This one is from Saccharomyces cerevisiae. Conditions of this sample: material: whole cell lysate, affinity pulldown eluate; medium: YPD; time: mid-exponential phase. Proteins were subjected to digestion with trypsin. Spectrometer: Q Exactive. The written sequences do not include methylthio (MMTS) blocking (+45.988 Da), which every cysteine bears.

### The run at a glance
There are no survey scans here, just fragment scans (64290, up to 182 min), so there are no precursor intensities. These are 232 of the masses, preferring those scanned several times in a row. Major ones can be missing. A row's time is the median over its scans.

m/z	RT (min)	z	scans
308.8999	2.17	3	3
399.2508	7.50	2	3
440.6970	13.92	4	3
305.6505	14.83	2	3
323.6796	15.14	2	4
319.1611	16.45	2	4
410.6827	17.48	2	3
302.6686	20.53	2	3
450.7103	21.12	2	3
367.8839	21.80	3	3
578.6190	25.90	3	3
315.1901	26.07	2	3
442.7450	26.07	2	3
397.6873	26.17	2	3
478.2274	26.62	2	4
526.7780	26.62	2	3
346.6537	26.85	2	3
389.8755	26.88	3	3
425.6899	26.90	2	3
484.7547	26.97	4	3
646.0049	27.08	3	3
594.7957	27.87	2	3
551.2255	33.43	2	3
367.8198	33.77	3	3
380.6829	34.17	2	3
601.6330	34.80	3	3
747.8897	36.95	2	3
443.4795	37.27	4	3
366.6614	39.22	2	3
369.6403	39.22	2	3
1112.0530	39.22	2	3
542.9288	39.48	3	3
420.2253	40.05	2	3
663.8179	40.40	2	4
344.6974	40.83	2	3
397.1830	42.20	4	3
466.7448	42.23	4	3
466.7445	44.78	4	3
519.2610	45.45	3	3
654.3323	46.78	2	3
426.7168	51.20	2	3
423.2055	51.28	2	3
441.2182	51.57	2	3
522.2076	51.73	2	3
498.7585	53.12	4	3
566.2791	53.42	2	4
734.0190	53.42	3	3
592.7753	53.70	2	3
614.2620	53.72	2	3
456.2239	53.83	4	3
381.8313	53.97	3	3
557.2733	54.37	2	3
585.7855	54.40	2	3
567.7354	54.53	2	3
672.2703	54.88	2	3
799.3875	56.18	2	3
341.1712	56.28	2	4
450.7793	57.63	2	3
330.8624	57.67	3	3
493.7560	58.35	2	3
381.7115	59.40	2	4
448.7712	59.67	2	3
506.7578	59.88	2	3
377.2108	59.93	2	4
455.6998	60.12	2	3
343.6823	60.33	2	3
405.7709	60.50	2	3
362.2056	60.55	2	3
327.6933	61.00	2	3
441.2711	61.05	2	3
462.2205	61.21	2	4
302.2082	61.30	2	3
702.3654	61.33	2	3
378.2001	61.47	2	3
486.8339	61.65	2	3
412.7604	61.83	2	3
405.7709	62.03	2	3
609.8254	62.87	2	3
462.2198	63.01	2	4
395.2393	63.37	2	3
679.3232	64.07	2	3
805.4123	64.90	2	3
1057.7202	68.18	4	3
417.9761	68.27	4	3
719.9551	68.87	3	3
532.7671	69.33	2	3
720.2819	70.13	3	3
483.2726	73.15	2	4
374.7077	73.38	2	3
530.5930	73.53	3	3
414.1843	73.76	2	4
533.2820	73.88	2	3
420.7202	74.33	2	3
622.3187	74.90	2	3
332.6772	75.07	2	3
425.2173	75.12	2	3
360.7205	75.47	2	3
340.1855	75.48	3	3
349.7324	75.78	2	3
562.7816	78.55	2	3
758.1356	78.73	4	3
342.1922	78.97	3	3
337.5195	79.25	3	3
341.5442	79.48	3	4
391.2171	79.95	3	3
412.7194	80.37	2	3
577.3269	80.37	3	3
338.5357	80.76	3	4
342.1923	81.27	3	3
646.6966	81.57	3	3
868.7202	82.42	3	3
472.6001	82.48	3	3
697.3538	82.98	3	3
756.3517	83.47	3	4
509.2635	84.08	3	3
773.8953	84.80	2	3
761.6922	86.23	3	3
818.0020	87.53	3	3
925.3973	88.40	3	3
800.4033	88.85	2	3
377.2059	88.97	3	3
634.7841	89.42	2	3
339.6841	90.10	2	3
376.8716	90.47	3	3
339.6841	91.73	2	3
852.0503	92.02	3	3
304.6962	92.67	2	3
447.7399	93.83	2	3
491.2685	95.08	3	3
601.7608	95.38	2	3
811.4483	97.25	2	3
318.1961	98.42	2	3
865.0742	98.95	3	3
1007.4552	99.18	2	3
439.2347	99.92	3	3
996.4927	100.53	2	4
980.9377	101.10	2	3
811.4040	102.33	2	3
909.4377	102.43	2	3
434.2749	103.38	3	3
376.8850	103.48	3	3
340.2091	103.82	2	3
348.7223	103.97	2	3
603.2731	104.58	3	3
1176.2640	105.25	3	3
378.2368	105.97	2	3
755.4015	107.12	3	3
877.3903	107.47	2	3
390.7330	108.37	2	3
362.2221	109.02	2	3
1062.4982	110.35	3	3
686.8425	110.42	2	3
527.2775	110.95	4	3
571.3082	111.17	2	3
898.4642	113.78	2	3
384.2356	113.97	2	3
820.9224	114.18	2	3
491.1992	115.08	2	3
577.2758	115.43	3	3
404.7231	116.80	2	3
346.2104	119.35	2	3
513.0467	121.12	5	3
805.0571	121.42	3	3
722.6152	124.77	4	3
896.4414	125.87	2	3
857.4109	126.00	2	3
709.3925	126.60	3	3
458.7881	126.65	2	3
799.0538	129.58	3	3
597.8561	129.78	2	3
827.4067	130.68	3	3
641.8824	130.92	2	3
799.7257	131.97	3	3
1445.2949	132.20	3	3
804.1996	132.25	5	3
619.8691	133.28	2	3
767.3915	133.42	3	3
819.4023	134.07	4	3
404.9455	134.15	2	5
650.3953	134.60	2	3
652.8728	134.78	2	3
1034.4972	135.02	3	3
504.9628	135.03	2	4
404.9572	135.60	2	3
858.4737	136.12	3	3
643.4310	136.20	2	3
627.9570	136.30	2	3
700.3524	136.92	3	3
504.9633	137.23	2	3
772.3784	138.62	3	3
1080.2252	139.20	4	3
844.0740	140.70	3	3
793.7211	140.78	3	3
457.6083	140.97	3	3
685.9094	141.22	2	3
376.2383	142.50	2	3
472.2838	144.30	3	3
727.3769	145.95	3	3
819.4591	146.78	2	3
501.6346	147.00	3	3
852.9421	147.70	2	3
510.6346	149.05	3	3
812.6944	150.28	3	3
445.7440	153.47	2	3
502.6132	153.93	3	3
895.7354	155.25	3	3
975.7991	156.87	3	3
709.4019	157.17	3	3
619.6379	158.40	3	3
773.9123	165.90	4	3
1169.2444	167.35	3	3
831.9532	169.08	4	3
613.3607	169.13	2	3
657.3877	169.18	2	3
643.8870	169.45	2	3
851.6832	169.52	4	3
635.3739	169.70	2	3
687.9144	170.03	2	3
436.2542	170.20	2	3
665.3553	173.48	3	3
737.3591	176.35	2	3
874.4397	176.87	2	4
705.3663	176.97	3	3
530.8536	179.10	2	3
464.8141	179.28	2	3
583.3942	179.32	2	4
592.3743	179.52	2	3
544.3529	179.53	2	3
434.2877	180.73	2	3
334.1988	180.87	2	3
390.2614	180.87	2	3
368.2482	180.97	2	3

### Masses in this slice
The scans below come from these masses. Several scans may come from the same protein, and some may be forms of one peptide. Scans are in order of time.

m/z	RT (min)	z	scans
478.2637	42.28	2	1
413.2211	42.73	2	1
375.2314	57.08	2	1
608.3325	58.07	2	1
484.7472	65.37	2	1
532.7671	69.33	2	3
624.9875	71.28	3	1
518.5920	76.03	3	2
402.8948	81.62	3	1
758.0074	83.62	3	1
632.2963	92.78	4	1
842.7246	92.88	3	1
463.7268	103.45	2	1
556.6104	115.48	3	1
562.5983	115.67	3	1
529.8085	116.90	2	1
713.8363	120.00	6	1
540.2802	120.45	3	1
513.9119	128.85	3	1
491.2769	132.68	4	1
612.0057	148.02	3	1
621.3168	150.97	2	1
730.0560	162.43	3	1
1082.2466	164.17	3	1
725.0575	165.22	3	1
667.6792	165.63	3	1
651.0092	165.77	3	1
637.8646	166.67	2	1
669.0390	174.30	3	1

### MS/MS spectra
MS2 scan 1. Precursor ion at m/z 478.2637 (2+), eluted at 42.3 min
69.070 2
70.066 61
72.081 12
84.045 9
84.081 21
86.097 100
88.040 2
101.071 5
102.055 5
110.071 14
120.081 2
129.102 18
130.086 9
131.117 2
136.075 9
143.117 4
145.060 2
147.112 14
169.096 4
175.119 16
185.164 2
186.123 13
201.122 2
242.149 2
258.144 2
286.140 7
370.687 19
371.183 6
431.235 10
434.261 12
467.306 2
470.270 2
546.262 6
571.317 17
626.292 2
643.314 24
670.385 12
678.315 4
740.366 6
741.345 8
Peak annotations: 147.11 -> y1; 434.26 -> y4; 571.32 -> y5; 670.39 -> y6; 286.14 -> b3; 129.10 -> y1-H2O; 130.09 -> y1-NH3; 678.32 -> b7-H2O; 145.06 -> a2; 258.14 -> a3; 201.12 -> int SL; 72.08 -> imm. V; 84.08 -> imm. K-NH3; 86.10 -> imm. L/I; 88.04 -> imm. D; 110.07 -> imm. H
Peptide matches:
  GDIVHSSLK [0.99]
From: Midasin (MDN1, Q12019)

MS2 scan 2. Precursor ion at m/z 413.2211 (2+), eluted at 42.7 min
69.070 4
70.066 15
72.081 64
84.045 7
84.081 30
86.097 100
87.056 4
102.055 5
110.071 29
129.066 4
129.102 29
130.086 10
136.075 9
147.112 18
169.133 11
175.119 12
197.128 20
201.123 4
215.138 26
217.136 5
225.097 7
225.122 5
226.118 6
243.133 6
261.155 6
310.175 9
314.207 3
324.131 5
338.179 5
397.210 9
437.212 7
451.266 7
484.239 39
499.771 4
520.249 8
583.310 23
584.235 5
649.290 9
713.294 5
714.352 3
Peak annotations: 147.11 -> y1; 310.18 -> y2; 397.21 -> y3; 484.24 -> y4; 583.31 -> y5; 243.13 -> b2; 129.10 -> y1-H2O; 130.09 -> y1-NH3; 225.12 -> b2-H2O; 102.06 -> a1; 215.14 -> a2; 314.21 -> a3; 72.08 -> imm. V; 84.05 -> imm. E-H2O; 84.08 -> imm. K-NH3; 86.10 -> imm. L/I; 136.08 -> imm. Y
Peptide matches:
  ELVSSYK [0.99]
From: Midasin (MDN1, Q12019)

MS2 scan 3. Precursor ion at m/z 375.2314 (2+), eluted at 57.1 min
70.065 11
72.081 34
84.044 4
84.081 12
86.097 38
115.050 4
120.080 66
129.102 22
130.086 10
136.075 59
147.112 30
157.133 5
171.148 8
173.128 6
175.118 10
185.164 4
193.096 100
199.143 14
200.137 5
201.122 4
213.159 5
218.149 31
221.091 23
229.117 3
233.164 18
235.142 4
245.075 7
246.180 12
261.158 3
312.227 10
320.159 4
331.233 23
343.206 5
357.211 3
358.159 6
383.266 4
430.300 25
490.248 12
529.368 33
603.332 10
Peak annotations: 147.11 -> y1; 218.15 -> y2; 331.23 -> y3; 430.30 -> y4; 529.37 -> y5; 221.09 -> b2; 320.16 -> b3; 129.10 -> y1-H2O; 130.09 -> y1-NH3; 200.14 -> y2-H2O; 201.12 -> y2-NH3; 193.10 -> a2; 171.15 -> int VV-CO; 185.16 -> int VL-CO; 199.14 -> int VV; 213.16 -> int VL; 312.23 -> int VVL; 383.27 -> int VVLA; 72.08 -> imm. V; 84.08 -> imm. K-NH3; 86.10 -> imm. L/I; 136.08 -> imm. Y
Peptide matches:
  GYVVLAK [0.99]
From: Aldehyde reductase YPR1 (YPR1, Q12458)

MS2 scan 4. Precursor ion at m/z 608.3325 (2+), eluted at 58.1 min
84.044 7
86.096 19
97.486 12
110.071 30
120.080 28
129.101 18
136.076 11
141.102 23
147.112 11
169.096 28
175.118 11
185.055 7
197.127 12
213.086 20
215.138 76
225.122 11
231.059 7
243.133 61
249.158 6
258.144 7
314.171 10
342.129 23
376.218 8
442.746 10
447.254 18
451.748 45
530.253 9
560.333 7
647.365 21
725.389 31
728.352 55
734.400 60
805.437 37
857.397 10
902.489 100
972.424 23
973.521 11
Peak annotations: 147.11 -> y1; 376.22 -> y3; 447.25 -> y4; 560.33 -> y5; 647.37 -> y6; 734.40 -> y7; 805.44 -> y8; 902.49 -> y9; 451.75 -> y9^2+; 973.52 -> y10; 243.13 -> b2; 314.17 -> b3; 129.10 -> y1-H2O; 258.14 -> y2-NH3; 442.75 -> y9-H2O^2+; 225.12 -> b2-H2O; 215.14 -> a2; 141.10 -> int AP-CO; 169.10 -> int AP; 84.04 -> imm. E-H2O; 86.10 -> imm. L/I
Peptide matches:
  ELAPASSLATQK [0.99]
From: Midasin (MDN1, Q12019)

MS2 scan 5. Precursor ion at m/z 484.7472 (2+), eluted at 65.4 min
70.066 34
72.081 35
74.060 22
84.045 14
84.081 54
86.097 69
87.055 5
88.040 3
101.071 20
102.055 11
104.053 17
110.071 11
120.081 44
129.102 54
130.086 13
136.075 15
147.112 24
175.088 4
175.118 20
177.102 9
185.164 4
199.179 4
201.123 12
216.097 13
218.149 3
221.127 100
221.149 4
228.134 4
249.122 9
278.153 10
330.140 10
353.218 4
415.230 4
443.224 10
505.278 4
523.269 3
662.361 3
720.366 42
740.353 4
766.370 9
Peak annotations: 147.11 -> y1; 278.15 -> y2; 505.28 -> y4; 720.37 -> y6; 249.12 -> b2; 129.10 -> y1-H2O; 130.09 -> y1-NH3; 74.06 -> a1; 221.13 -> a2; 216.10 -> int SQ; 228.13 -> int NL; 330.14 -> int SQN; 443.22 -> int SQNL; 84.05 -> imm. Q-NH3; 84.08 -> imm. K-NH3; 86.10 -> imm. L/I; 87.06 -> imm. N; 101.07 -> imm. Q; 104.05 -> imm. M; 120.08 -> imm. F
Peptide matches:
  TFSQNLMK [0.99]
From: Midasin (MDN1, Q12019)

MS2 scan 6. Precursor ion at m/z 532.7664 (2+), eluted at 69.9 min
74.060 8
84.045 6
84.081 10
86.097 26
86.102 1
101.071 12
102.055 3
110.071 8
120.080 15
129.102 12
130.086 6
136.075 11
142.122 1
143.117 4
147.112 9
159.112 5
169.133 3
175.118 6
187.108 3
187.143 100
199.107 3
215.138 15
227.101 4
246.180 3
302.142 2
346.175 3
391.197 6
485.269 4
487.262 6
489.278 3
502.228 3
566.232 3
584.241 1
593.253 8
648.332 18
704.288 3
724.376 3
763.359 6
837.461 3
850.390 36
Peak annotations: 147.11 -> y1; 648.33 -> y5; 763.36 -> y6; 850.39 -> y7; 215.14 -> b2; 129.10 -> y1-H2O; 130.09 -> y1-NH3; 74.06 -> a1; 187.14 -> a2; 502.23 -> int LQME; 84.05 -> imm. E-H2O; 84.08 -> imm. K-NH3; 86.10 -> imm. L/I; 101.07 -> imm. Q; 102.06 -> imm. E
Peptide matches:
  TISDLQMEK [0.95]
From: DNA repair protein RAD50 (RAD50, P12753)

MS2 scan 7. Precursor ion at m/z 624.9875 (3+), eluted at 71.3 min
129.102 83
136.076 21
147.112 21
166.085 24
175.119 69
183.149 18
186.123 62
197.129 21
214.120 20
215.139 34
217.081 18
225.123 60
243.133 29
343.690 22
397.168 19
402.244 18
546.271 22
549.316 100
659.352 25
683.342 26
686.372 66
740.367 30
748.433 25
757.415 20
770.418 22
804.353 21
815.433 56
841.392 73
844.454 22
Peak annotations: 175.12 -> y1; 402.24 -> y3; 549.32 -> y4; 686.37 -> y5; 343.69 -> y5^2+; 757.42 -> y6; 844.45 -> y7; 546.27 -> b4; 659.35 -> b5
Peptide matches:
  RLEM(+15.99)LQQNSAHFLNR [0.99]
From: Midasin (MDN1, Q12019)

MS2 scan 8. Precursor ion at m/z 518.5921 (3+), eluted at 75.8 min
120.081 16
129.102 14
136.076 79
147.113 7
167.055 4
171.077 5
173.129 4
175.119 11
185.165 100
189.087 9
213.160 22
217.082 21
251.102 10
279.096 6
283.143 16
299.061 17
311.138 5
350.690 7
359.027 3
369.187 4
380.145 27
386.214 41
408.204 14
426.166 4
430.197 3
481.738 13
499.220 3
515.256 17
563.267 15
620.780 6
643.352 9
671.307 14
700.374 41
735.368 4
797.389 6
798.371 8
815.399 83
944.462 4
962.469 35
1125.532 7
Peak annotations: 147.11 -> y1; 217.08 -> b2; 380.15 -> b3; 129.10 -> y1-H2O; 515.26 -> y8-NH3^2+; 189.09 -> a2; 136.08 -> imm. Y
Peptide matches:
  TDYKDIEKNYHK [0.85]
From: DNA repair protein RAD50 (RAD50, P12753)

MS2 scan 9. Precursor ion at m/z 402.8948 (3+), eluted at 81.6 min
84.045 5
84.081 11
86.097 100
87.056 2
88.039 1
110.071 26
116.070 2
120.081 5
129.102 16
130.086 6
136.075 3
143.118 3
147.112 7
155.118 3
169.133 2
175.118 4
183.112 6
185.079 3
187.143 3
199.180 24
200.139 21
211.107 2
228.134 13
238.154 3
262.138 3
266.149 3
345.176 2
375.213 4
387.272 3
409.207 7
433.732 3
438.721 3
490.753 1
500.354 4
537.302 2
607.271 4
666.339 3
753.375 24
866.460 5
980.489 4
Peak annotations: 147.11 -> y1; 262.14 -> y2; 409.21 -> y3; 537.30 -> y4; 666.34 -> y5; 753.38 -> y6; 866.46 -> y7; 433.73 -> y7^2+; 980.49 -> y8; 490.75 -> y8^2+; 129.10 -> y1-H2O; 130.09 -> y1-NH3; 199.18 -> a2; 200.14 -> int IN-CO; 228.13 -> int IN; 345.18 -> int SEK; 84.05 -> imm. E-H2O; 84.08 -> imm. K-NH3; 86.10 -> imm. L/I; 87.06 -> imm. N; 88.04 -> imm. D; 120.08 -> imm. F
Peptide matches:
  LINLSEKFDK [0.99]
From: Midasin (MDN1, Q12019)

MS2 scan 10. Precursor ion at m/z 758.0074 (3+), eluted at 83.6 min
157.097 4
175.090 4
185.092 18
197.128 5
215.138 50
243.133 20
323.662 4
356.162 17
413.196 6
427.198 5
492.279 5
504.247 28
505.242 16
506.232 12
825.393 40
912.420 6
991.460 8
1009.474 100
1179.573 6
Peak annotations: 504.25 -> y4; 825.39 -> y7; 413.20 -> y7^2+; 912.42 -> y8; 1009.47 -> y9; 505.24 -> y9^2+; 1179.57 -> y11; 243.13 -> b2; 991.46 -> y9-H2O; 356.16 -> b3-H2O; 427.20 -> b4-H2O; 215.14 -> a2; 157.10 -> int PS-CO; 185.09 -> int PS; 506.23 -> int PSPSH
Peptide matches:
  EIMATTTDDDGIPSPSHPMEK [0.90]
From: High-affinity nicotinic acid transporter (TNA1, P53322)

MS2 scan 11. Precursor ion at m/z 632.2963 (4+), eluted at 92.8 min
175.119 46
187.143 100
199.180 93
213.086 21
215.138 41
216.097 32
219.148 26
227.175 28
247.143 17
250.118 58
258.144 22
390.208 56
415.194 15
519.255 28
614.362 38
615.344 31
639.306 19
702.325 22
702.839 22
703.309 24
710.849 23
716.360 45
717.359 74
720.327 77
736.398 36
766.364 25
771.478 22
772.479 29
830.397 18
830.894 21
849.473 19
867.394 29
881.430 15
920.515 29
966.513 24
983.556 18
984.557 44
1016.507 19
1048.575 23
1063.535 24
Peak annotations: 175.12 -> y1; 390.21 -> y4; 519.26 -> y5; 720.33 -> y7; 867.39 -> y8; 702.33 -> b12^2+; 766.36 -> b13^2+; 830.40 -> b14^2+; 703.31 -> y7-NH3; 216.10 -> int SGA; 830.89 -> b14^2+ 13C
Peptide matches:
  FGENIKEVHSFDQQFSNESGAR [0.90]
From: Midasin (MDN1, Q12019)

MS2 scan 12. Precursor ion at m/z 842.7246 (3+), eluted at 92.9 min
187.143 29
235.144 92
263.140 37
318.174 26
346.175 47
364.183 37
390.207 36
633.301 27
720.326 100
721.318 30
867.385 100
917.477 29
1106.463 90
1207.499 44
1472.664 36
The same neutral mass as scan 11, at another charge and at about the same time. The peaks in common include that scan's y4, y7 and y8.
Peak annotations: 390.21 -> y4; 633.30 -> y6; 720.33 -> y7; 867.39 -> y8; 1472.66 -> y13; 917.48 -> b8
Peptide matches:
  FGENIKEVHSFDQQFSNESGAR [0.90]
From: Midasin (MDN1, Q12019)

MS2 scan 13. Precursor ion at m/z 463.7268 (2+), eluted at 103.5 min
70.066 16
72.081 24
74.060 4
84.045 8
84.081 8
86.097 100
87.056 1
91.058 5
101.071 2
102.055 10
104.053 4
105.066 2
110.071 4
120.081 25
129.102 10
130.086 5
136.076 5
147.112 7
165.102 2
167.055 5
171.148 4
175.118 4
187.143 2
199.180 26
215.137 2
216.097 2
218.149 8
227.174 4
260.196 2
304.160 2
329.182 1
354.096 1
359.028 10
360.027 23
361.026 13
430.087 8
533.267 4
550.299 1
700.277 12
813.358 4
Peak annotations: 147.11 -> y1; 218.15 -> y2; 700.28 -> y6; 813.36 -> y7; 227.17 -> b2; 129.10 -> y1-H2O; 130.09 -> y1-NH3; 329.18 -> y3-H2O; 199.18 -> a2; 84.05 -> imm. E-H2O; 84.08 -> imm. K-NH3; 86.10 -> imm. L/I; 102.06 -> imm. E; 120.08 -> imm. F
Peptide matches:
  LIGCFEAK [0.95]
From: Uncharacterized protein YGL159W (YGL159W, P53110)

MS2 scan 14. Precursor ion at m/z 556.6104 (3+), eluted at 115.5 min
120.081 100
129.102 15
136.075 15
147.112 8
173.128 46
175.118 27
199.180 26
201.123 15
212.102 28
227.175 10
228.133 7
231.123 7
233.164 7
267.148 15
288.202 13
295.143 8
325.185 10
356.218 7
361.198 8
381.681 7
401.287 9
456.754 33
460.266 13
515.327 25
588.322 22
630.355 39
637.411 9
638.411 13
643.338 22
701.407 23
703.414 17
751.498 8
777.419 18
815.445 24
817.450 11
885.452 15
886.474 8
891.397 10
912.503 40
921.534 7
Peak annotations: 175.12 -> y1; 288.20 -> y2; 401.29 -> y3; 515.33 -> y4; 630.36 -> y5; 777.42 -> y6; 381.68 -> b6^2+; 891.40 -> b7; 120.08 -> imm. F; 136.08 -> imm. Y
Peptide matches:
  KHYFADEFDNLIR [0.99]
From: Midasin (MDN1, Q12019)

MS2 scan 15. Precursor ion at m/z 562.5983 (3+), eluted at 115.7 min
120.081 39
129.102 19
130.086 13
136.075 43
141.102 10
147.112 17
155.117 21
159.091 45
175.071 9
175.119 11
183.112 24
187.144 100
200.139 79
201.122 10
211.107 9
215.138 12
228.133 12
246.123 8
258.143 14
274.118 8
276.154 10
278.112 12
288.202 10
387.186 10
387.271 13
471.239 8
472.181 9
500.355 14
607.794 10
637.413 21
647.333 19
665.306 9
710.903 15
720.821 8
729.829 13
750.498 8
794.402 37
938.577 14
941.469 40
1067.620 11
Peak annotations: 147.11 -> y1; 276.15 -> y2; 647.33 -> y5; 794.40 -> y6; 941.47 -> y7; 471.24 -> y7^2+; 607.79 -> y9^2+; 665.31 -> y10^2+; 729.83 -> y11^2+; 228.13 -> b2; 129.10 -> y1-H2O; 130.09 -> y1-NH3; 258.14 -> y2-H2O; 387.19 -> y3-H2O; 720.82 -> y11-H2O^2+; 211.11 -> b2-NH3; 200.14 -> a2; 246.12 -> int SW-CO; 274.12 -> int SW; 120.08 -> imm. F; 159.09 -> imm. W
Peptide matches:
  NLEDSWFFNKEEK [0.99]
From: High-affinity nicotinic acid transporter (TNA1, P53322)

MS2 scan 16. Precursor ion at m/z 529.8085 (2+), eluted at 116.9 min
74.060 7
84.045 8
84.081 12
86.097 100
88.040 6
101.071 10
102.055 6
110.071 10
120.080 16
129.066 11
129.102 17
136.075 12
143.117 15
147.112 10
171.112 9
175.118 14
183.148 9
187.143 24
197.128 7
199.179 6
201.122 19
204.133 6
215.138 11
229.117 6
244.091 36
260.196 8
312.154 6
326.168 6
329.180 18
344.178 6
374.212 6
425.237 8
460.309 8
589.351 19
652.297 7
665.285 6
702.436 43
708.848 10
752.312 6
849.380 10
Peak annotations: 147.11 -> y1; 260.20 -> y2; 460.31 -> y4; 589.35 -> y5; 702.44 -> y6; 129.07 -> b2; 244.09 -> b3; 129.10 -> y1-H2O; 101.07 -> a2; 201.12 -> int TV; 229.12 -> int DI; 326.17 -> int IET-H2O; 344.18 -> int IET; 74.06 -> imm. T; 84.05 -> imm. E-H2O; 84.08 -> imm. K-NH3; 86.10 -> imm. L/I; 88.04 -> imm. D; 102.06 -> imm. E
Peptide matches:
  AGDIIETVLK [0.99]
From: Midasin (MDN1, Q12019)

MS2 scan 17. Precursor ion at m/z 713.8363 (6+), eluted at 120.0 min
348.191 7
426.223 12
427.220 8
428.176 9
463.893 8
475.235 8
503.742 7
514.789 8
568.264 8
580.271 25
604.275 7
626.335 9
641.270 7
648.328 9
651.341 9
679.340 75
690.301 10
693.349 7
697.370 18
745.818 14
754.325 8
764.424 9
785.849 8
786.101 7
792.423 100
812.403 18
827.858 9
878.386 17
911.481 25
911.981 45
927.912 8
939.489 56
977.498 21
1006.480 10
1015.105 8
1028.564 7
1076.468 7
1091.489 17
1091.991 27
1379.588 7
Peak annotations: 426.22 -> y3; 626.34 -> y5; 697.37 -> y6; 812.40 -> y7; 475.24 -> y8^2+; 1006.48 -> y9; 503.74 -> y9^2+; 568.26 -> y10^2+; 1379.59 -> y12; 690.30 -> y12^2+; 754.33 -> y13^2+; 827.86 -> y14^2+; 878.39 -> y15^2+; 927.91 -> y16^2+; 1091.49 -> y19^2+; 580.27 -> b5; 679.34 -> b6; 792.42 -> b7; 939.49 -> b8; 745.82 -> y13-NH3^2+; 651.34 -> a6; 764.42 -> a7; 348.19 -> int FIS; 427.22 -> int PTEV; 428.18 -> int PTND; 1091.99 -> y19^2+ 13C
Peptide matches:
  HLVDDVLFISPTNDGSEEKPTEVTFQEDEGHDASLHNR [0.90]
From: High-affinity nicotinic acid transporter (TNA1, P53322)

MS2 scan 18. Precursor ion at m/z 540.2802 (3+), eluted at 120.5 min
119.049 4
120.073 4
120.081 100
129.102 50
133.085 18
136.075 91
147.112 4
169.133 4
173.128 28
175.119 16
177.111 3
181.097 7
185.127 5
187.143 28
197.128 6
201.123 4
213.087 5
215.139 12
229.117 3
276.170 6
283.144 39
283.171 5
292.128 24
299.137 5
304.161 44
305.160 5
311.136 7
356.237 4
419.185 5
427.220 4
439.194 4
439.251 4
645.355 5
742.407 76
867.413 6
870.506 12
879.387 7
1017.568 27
Peak annotations: 175.12 -> y1; 304.16 -> y2; 419.19 -> y3; 645.36 -> y5; 742.41 -> y6; 870.51 -> y7; 1017.57 -> y8; 311.14 -> b2; 283.14 -> a2; 201.12 -> int ID-CO; 229.12 -> int ID; 276.17 -> int FK; 292.13 -> int YQ; 439.19 -> int YQF; 439.25 -> int PLID; 120.08 -> imm. F; 136.08 -> imm. Y
Peptide matches:
  FYYQFKPLIDER [0.99]
From: Midasin (MDN1, Q12019)

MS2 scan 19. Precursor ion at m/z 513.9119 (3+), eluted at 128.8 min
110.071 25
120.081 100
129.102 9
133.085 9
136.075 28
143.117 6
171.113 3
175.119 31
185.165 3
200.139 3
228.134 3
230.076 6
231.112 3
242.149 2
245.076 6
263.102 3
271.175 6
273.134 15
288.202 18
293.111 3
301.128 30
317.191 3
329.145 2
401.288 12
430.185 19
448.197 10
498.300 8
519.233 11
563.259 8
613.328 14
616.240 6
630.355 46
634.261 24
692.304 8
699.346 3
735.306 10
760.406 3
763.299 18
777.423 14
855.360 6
Against scan 14, this peptide measures about 128.10 Da lighter. Shared peaks include that scan's y1, y2, y3, y5 and y6. Shifted by that mass: scan 14's b7 to 763.30 (b6 here).
Peak annotations: 175.12 -> y1; 288.20 -> y2; 401.29 -> y3; 630.36 -> y5; 777.42 -> y6; 301.13 -> b2; 448.20 -> b3; 519.23 -> b4; 634.26 -> b5; 763.30 -> b6; 271.18 -> y2-NH3; 498.30 -> y4-NH3; 613.33 -> y5-NH3; 430.19 -> b3-H2O; 273.13 -> a2; 735.31 -> a6; 200.14 -> int NL-CO; 228.13 -> int NL; 230.08 -> int DN; 245.08 -> int DE; 263.10 -> int FD; 110.07 -> imm. H; 120.08 -> imm. F; 136.08 -> imm. Y
Peptide matches:
  HYFADEFDNLIR [0.99]
From: Midasin (MDN1, Q12019)

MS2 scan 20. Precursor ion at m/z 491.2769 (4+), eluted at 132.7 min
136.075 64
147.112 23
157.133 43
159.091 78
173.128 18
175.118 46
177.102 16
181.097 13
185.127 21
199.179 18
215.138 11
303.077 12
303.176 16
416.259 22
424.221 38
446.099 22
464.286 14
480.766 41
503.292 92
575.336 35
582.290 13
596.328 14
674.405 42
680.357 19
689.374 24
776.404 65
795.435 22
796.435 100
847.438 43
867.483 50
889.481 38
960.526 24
Peak annotations: 175.12 -> y1; 303.18 -> y2; 416.26 -> y3; 503.29 -> y4; 689.37 -> y5; 776.40 -> y6; 889.48 -> y7; 847.44 -> b8; 424.22 -> b8^2+; 960.53 -> b9; 480.77 -> b9^2+; 159.09 -> imm. W
Peptide matches:
  KHGVEPAQLIISWSIQR [0.99]
From: Aldehyde reductase YPR1 (YPR1, Q12458)

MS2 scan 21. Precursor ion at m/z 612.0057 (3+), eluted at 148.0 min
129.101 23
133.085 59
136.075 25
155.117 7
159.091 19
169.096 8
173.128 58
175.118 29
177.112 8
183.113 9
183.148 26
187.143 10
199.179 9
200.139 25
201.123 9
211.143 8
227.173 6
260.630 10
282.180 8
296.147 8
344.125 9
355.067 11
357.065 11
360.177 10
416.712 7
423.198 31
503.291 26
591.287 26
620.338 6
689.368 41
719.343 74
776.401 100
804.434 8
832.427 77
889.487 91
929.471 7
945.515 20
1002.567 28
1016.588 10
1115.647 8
Relative to scan 20, this peptide measures about 128.08 Da lighter. Shared peaks include that scan's y1, y4, y5, y6 and y7. Shifted by that mass, divided by the ion's charge: scan 20's b8 to 719.34 (b7 here), b8^2+ to 360.18 (b7^2+ here), b9 to 832.43 (b8 here).
Peak annotations: 175.12 -> y1; 503.29 -> y4; 689.37 -> y5; 776.40 -> y6; 889.49 -> y7; 1002.57 -> y8; 1115.65 -> y9; 423.20 -> b4; 260.63 -> b5^2+; 591.29 -> b6; 296.15 -> b6^2+; 719.34 -> b7; 360.18 -> b7^2+; 832.43 -> b8; 416.71 -> b8^2+; 945.52 -> b9; 804.43 -> a8; 169.10 -> int PA; 173.13 -> int IS-CO; 183.11 -> int IS-H2O; 199.18 -> int LI-CO; 201.12 -> int IS; 227.17 -> int LI; 159.09 -> imm. W
Peptide matches:
  HGVEPAQLIISWSIQR [0.99]
From: Aldehyde reductase YPR1 (YPR1, Q12458)

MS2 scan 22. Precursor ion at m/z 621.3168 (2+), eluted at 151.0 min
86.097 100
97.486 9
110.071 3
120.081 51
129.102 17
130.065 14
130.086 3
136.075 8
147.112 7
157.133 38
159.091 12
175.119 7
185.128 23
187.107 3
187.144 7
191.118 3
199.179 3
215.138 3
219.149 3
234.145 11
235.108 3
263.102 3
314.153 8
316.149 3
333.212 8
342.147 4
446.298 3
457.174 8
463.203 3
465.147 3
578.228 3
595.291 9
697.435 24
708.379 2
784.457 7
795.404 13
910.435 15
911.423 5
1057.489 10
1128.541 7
Peak annotations: 147.11 -> y1; 234.15 -> y2; 333.21 -> y3; 446.30 -> y4; 595.29 -> y5; 708.38 -> y6; 795.40 -> y7; 910.44 -> y8; 1057.49 -> y9; 1128.54 -> y10; 185.13 -> b2; 129.10 -> y1-H2O; 130.09 -> y1-NH3; 157.13 -> a2; 187.11 -> int VS; 235.11 -> int FD-CO; 263.10 -> int FD; 316.15 -> int DSL; 463.20 -> int SLCL; 465.15 -> int DSLC; 86.10 -> imm. L/I; 120.08 -> imm. F
Peptide matches:
  LAFDSLCLVSK [0.99]
From: Midasin (MDN1, Q12019)

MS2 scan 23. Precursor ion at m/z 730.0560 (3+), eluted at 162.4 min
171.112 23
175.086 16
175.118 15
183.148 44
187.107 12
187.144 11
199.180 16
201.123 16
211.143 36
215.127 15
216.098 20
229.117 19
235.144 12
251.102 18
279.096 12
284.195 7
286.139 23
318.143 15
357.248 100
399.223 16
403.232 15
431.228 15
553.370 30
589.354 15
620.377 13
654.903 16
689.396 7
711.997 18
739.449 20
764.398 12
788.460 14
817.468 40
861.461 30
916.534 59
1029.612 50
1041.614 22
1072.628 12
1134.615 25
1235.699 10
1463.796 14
Peak annotations: 357.25 -> y3; 553.37 -> y5; 739.45 -> y6; 764.40 -> y12^2+; 171.11 -> b2; 284.20 -> b3; 399.22 -> b4; 1072.63 -> y9-CH4SO; 1463.80 -> y12-CH4SO; 286.14 -> int GLD
Peptide matches:
  LGLDYVDLYLM(+15.99)HWPVPLK [0.90]
From: Aldehyde reductase YPR1 (YPR1, Q12458)
Probable co-eluting peptide: YGPLLVDIIDITK [z=2] - 318.14 -> b3; 431.23 -> b4; 589.35 -> y5; 817.47 -> y7; 916.53 -> y8; 1029.61 -> y9

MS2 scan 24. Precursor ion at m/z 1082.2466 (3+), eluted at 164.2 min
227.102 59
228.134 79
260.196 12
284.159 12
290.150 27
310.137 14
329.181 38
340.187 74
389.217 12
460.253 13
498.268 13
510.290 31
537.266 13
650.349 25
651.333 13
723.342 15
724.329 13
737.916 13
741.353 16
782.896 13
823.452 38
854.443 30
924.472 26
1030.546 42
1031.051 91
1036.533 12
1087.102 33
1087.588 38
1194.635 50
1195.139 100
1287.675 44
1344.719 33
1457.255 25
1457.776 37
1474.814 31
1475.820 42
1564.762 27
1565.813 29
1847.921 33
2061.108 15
Peak annotations: no ion series assigned
Peptide matches: no peptide assigned

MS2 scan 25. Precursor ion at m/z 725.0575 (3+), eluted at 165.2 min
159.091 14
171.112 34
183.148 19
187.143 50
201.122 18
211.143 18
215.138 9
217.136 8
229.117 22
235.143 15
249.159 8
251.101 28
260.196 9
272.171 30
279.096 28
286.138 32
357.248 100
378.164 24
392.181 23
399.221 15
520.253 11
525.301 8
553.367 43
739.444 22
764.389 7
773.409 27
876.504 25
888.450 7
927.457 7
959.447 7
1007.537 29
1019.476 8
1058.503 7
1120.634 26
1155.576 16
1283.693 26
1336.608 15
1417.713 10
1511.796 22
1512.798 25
Peak annotations: 260.20 -> y2; 357.25 -> y3; 553.37 -> y5; 739.44 -> y6; 876.50 -> y7; 1007.54 -> y8; 1120.63 -> y9; 1283.69 -> y10; 1511.80 -> y12; 171.11 -> b2; 399.22 -> b4; 183.15 -> int PL-CO; 201.12 -> int LD-CO; 211.14 -> int PL; 229.12 -> int LD; 251.10 -> int DY-CO; 279.10 -> int DY; 286.14 -> int GLD; 378.16 -> int DYV; 392.18 -> int LDY; 159.09 -> imm. W; 1512.80 -> y12 13C
Peptide matches:
  LGLDYVDLYLMHWPVPLK as its M+1 isotope [0.99]
From: Aldehyde reductase YPR1 (YPR1, Q12458)

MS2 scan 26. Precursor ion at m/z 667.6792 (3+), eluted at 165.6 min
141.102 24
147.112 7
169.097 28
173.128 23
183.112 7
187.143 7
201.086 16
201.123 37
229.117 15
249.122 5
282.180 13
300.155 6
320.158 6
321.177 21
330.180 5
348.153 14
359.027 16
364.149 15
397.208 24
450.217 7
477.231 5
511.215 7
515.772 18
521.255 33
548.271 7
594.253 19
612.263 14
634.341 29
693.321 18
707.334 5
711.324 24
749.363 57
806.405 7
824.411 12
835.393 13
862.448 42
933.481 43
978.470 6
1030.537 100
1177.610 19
Peak annotations: 147.11 -> y1; 321.18 -> y3; 450.22 -> y4; 521.26 -> y5; 634.34 -> y6; 749.36 -> y7; 862.45 -> y8; 933.48 -> y9; 1030.54 -> y10; 515.77 -> y10^2+; 1177.61 -> y11; 201.12 -> b2; 548.27 -> b5; 711.32 -> b6; 824.41 -> b7; 183.11 -> b2-H2O; 330.18 -> b3-H2O; 693.32 -> b6-H2O; 806.41 -> b7-H2O; 173.13 -> a2; 141.10 -> int PA-CO; 169.10 -> int PA; 201.09 -> int AE; 229.12 -> int LD; 249.12 -> int TF; 282.18 -> int PAL; 300.16 -> int ALD; 320.16 -> int TFA; 348.15 -> int FAE; 364.15 -> int AEY; 397.21 -> int PALD; 477.23 -> int AEYI; 511.22 -> int FAEY
Peptide matches:
  VTFAEYIFPALDLAESSK [0.99]
From: Midasin (MDN1, Q12019)

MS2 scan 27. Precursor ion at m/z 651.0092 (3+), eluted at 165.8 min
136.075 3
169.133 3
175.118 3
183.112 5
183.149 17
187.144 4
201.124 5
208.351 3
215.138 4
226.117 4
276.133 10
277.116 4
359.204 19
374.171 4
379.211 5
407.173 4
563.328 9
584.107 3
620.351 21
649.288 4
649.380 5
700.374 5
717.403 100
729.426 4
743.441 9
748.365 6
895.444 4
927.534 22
Peak annotations: 175.12 -> y1; 379.21 -> y3; 563.33 -> y5; 620.35 -> y6; 717.40 -> y7; 359.20 -> y7^2+; 927.53 -> y9; 276.13 -> b2; 407.17 -> b3; 748.37 -> b6; 895.44 -> b7; 700.37 -> y7-NH3; 226.12 -> int PGA; 277.12 -> int FE; 374.17 -> int MLE
Peptide matches:
  FQMLEVFEPIPGALGFR [0.99]
From: Kynureninase (BNA5, Q05979)

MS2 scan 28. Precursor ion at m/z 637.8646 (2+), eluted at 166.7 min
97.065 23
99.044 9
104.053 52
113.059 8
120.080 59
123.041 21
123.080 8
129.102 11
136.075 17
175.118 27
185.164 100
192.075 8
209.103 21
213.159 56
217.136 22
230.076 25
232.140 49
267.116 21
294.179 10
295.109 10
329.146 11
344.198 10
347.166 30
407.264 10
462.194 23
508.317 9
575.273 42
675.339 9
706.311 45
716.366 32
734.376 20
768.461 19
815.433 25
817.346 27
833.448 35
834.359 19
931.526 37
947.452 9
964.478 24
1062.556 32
Peak annotations: 294.18 -> y2; 407.26 -> y3; 508.32 -> y4; 768.46 -> y6; 931.53 -> y7; 1062.56 -> y8; 213.16 -> b2; 344.20 -> b3; 129.10 -> y1-H2O; 185.16 -> a2; 267.12 -> int MY-CO; 295.11 -> int MY; 104.05 -> imm. M; 120.08 -> imm. F; 136.08 -> imm. Y
Peptide matches:
  VLMYFLTLFK [0.99]
From: Midasin (MDN1, Q12019)
Probable co-eluting peptide: AHPDVLTVMLQMLDDGR [z=3] - 175.12 -> y1; 209.10 -> b2; 232.14 -> y2; 347.17 -> y3; 462.19 -> y4; 575.27 -> y5; 706.31 -> y6; 734.38 -> b7; 833.45 -> b8; 947.45 -> y8

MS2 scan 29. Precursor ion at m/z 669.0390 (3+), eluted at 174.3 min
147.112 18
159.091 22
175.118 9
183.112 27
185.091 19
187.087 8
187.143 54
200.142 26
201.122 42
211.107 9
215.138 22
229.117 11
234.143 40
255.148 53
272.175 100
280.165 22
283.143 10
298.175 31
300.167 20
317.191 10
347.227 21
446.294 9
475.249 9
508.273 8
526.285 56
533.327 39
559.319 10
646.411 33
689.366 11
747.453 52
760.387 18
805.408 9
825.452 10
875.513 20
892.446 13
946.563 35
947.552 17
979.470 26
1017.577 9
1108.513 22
Peak annotations: 147.11 -> y1; 234.14 -> y2; 347.23 -> y3; 446.29 -> y4; 533.33 -> y5; 646.41 -> y6; 747.45 -> y7; 875.51 -> y8; 946.56 -> y9; 1017.58 -> y10; 300.17 -> b2; 825.45 -> b7; 215.14 -> y4-NH3^2+; 272.18 -> a2; 183.11 -> int SL-H2O; 185.09 -> int PS; 201.12 -> int SL; 229.12 -> int LD; 280.17 -> int LPS-H2O; 298.18 -> int LPS; 526.29 -> int PSLLD; 159.09 -> imm. W
Peptide matches:
  WLPSLLDYAAQTLSVISK [0.99]
From: Midasin (MDN1, Q12019)

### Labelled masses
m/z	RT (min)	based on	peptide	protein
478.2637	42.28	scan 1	GDIVHSSLK	MDN1
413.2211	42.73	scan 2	ELVSSYK	MDN1
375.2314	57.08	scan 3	GYVVLAK	YPR1
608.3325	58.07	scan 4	ELAPASSLATQK	MDN1
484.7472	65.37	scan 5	TFSQNLMK	MDN1
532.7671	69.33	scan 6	TISDLQMEK	RAD50
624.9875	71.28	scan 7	RLEM(+15.99)LQQNSAHFLNR	MDN1
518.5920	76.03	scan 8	TDYKDIEKNYHK	RAD50
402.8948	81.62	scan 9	LINLSEKFDK	MDN1
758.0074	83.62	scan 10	EIMATTTDDDGIPSPSHPMEK	TNA1
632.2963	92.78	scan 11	FGENIKEVHSFDQQFSNESGAR	MDN1
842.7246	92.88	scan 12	FGENIKEVHSFDQQFSNESGAR	MDN1
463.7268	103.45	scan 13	LIGCFEAK	YGL159W
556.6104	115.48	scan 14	KHYFADEFDNLIR	MDN1
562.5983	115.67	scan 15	NLEDSWFFNKEEK	TNA1
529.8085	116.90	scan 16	AGDIIETVLK	MDN1
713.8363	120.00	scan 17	HLVDDVLFISPTNDGSEEKPTEVTFQEDEGHDASLHNR	TNA1
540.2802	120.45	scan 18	FYYQFKPLIDER	MDN1
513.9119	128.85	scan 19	HYFADEFDNLIR	MDN1
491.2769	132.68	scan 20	KHGVEPAQLIISWSIQR	YPR1
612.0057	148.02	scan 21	HGVEPAQLIISWSIQR	YPR1
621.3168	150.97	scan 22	LAFDSLCLVSK	MDN1
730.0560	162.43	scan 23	LGLDYVDLYLM(+15.99)HWPVPLK	YPR1
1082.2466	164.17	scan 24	unassigned	-
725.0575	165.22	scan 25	LGLDYVDLYLMHWPVPLK as its M+1 isotope	YPR1
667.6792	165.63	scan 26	VTFAEYIFPALDLAESSK	MDN1
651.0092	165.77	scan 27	FQMLEVFEPIPGALGFR	BNA5
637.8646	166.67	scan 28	VLMYFLTLFK	MDN1
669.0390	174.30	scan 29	WLPSLLDYAAQTLSVISK	MDN1

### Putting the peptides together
- Scans 1, 2, 4, 5, 7, 9, 11, 12, 14, 16, 18, 19, 22, 26, 28 and 29: 15 peptides of Midasin (MDN1, Q12019). These scans cover residues 2637-2646, 2707-2719, 2732-2743, 2871-2888, 2932-2939, 3003-3009, 3018-3032, 3115-3124, 3294-3303, 3481-3492, 3785-3793, 3805-3822, 4723-4733 and 4748-4769 of its 4910 residues.
- Scans 3, 20, 21, 23 and 25: 4 peptides of Aldehyde reductase YPR1 (YPR1, Q12458). These scans cover residues 101-118 and 241-264 of its 312 residues.
- Scans 6 and 8: 2 peptides of DNA repair protein RAD50 (RAD50, P12753). These scans cover residues 853-861 and 1101-1112 of its 1312 residues.
- Scans 10, 15 and 17: 3 peptides of High-affinity nicotinic acid transporter (TNA1, P53322). These scans cover residues 12-49, 62-82 and 274-286 of its 534 residues.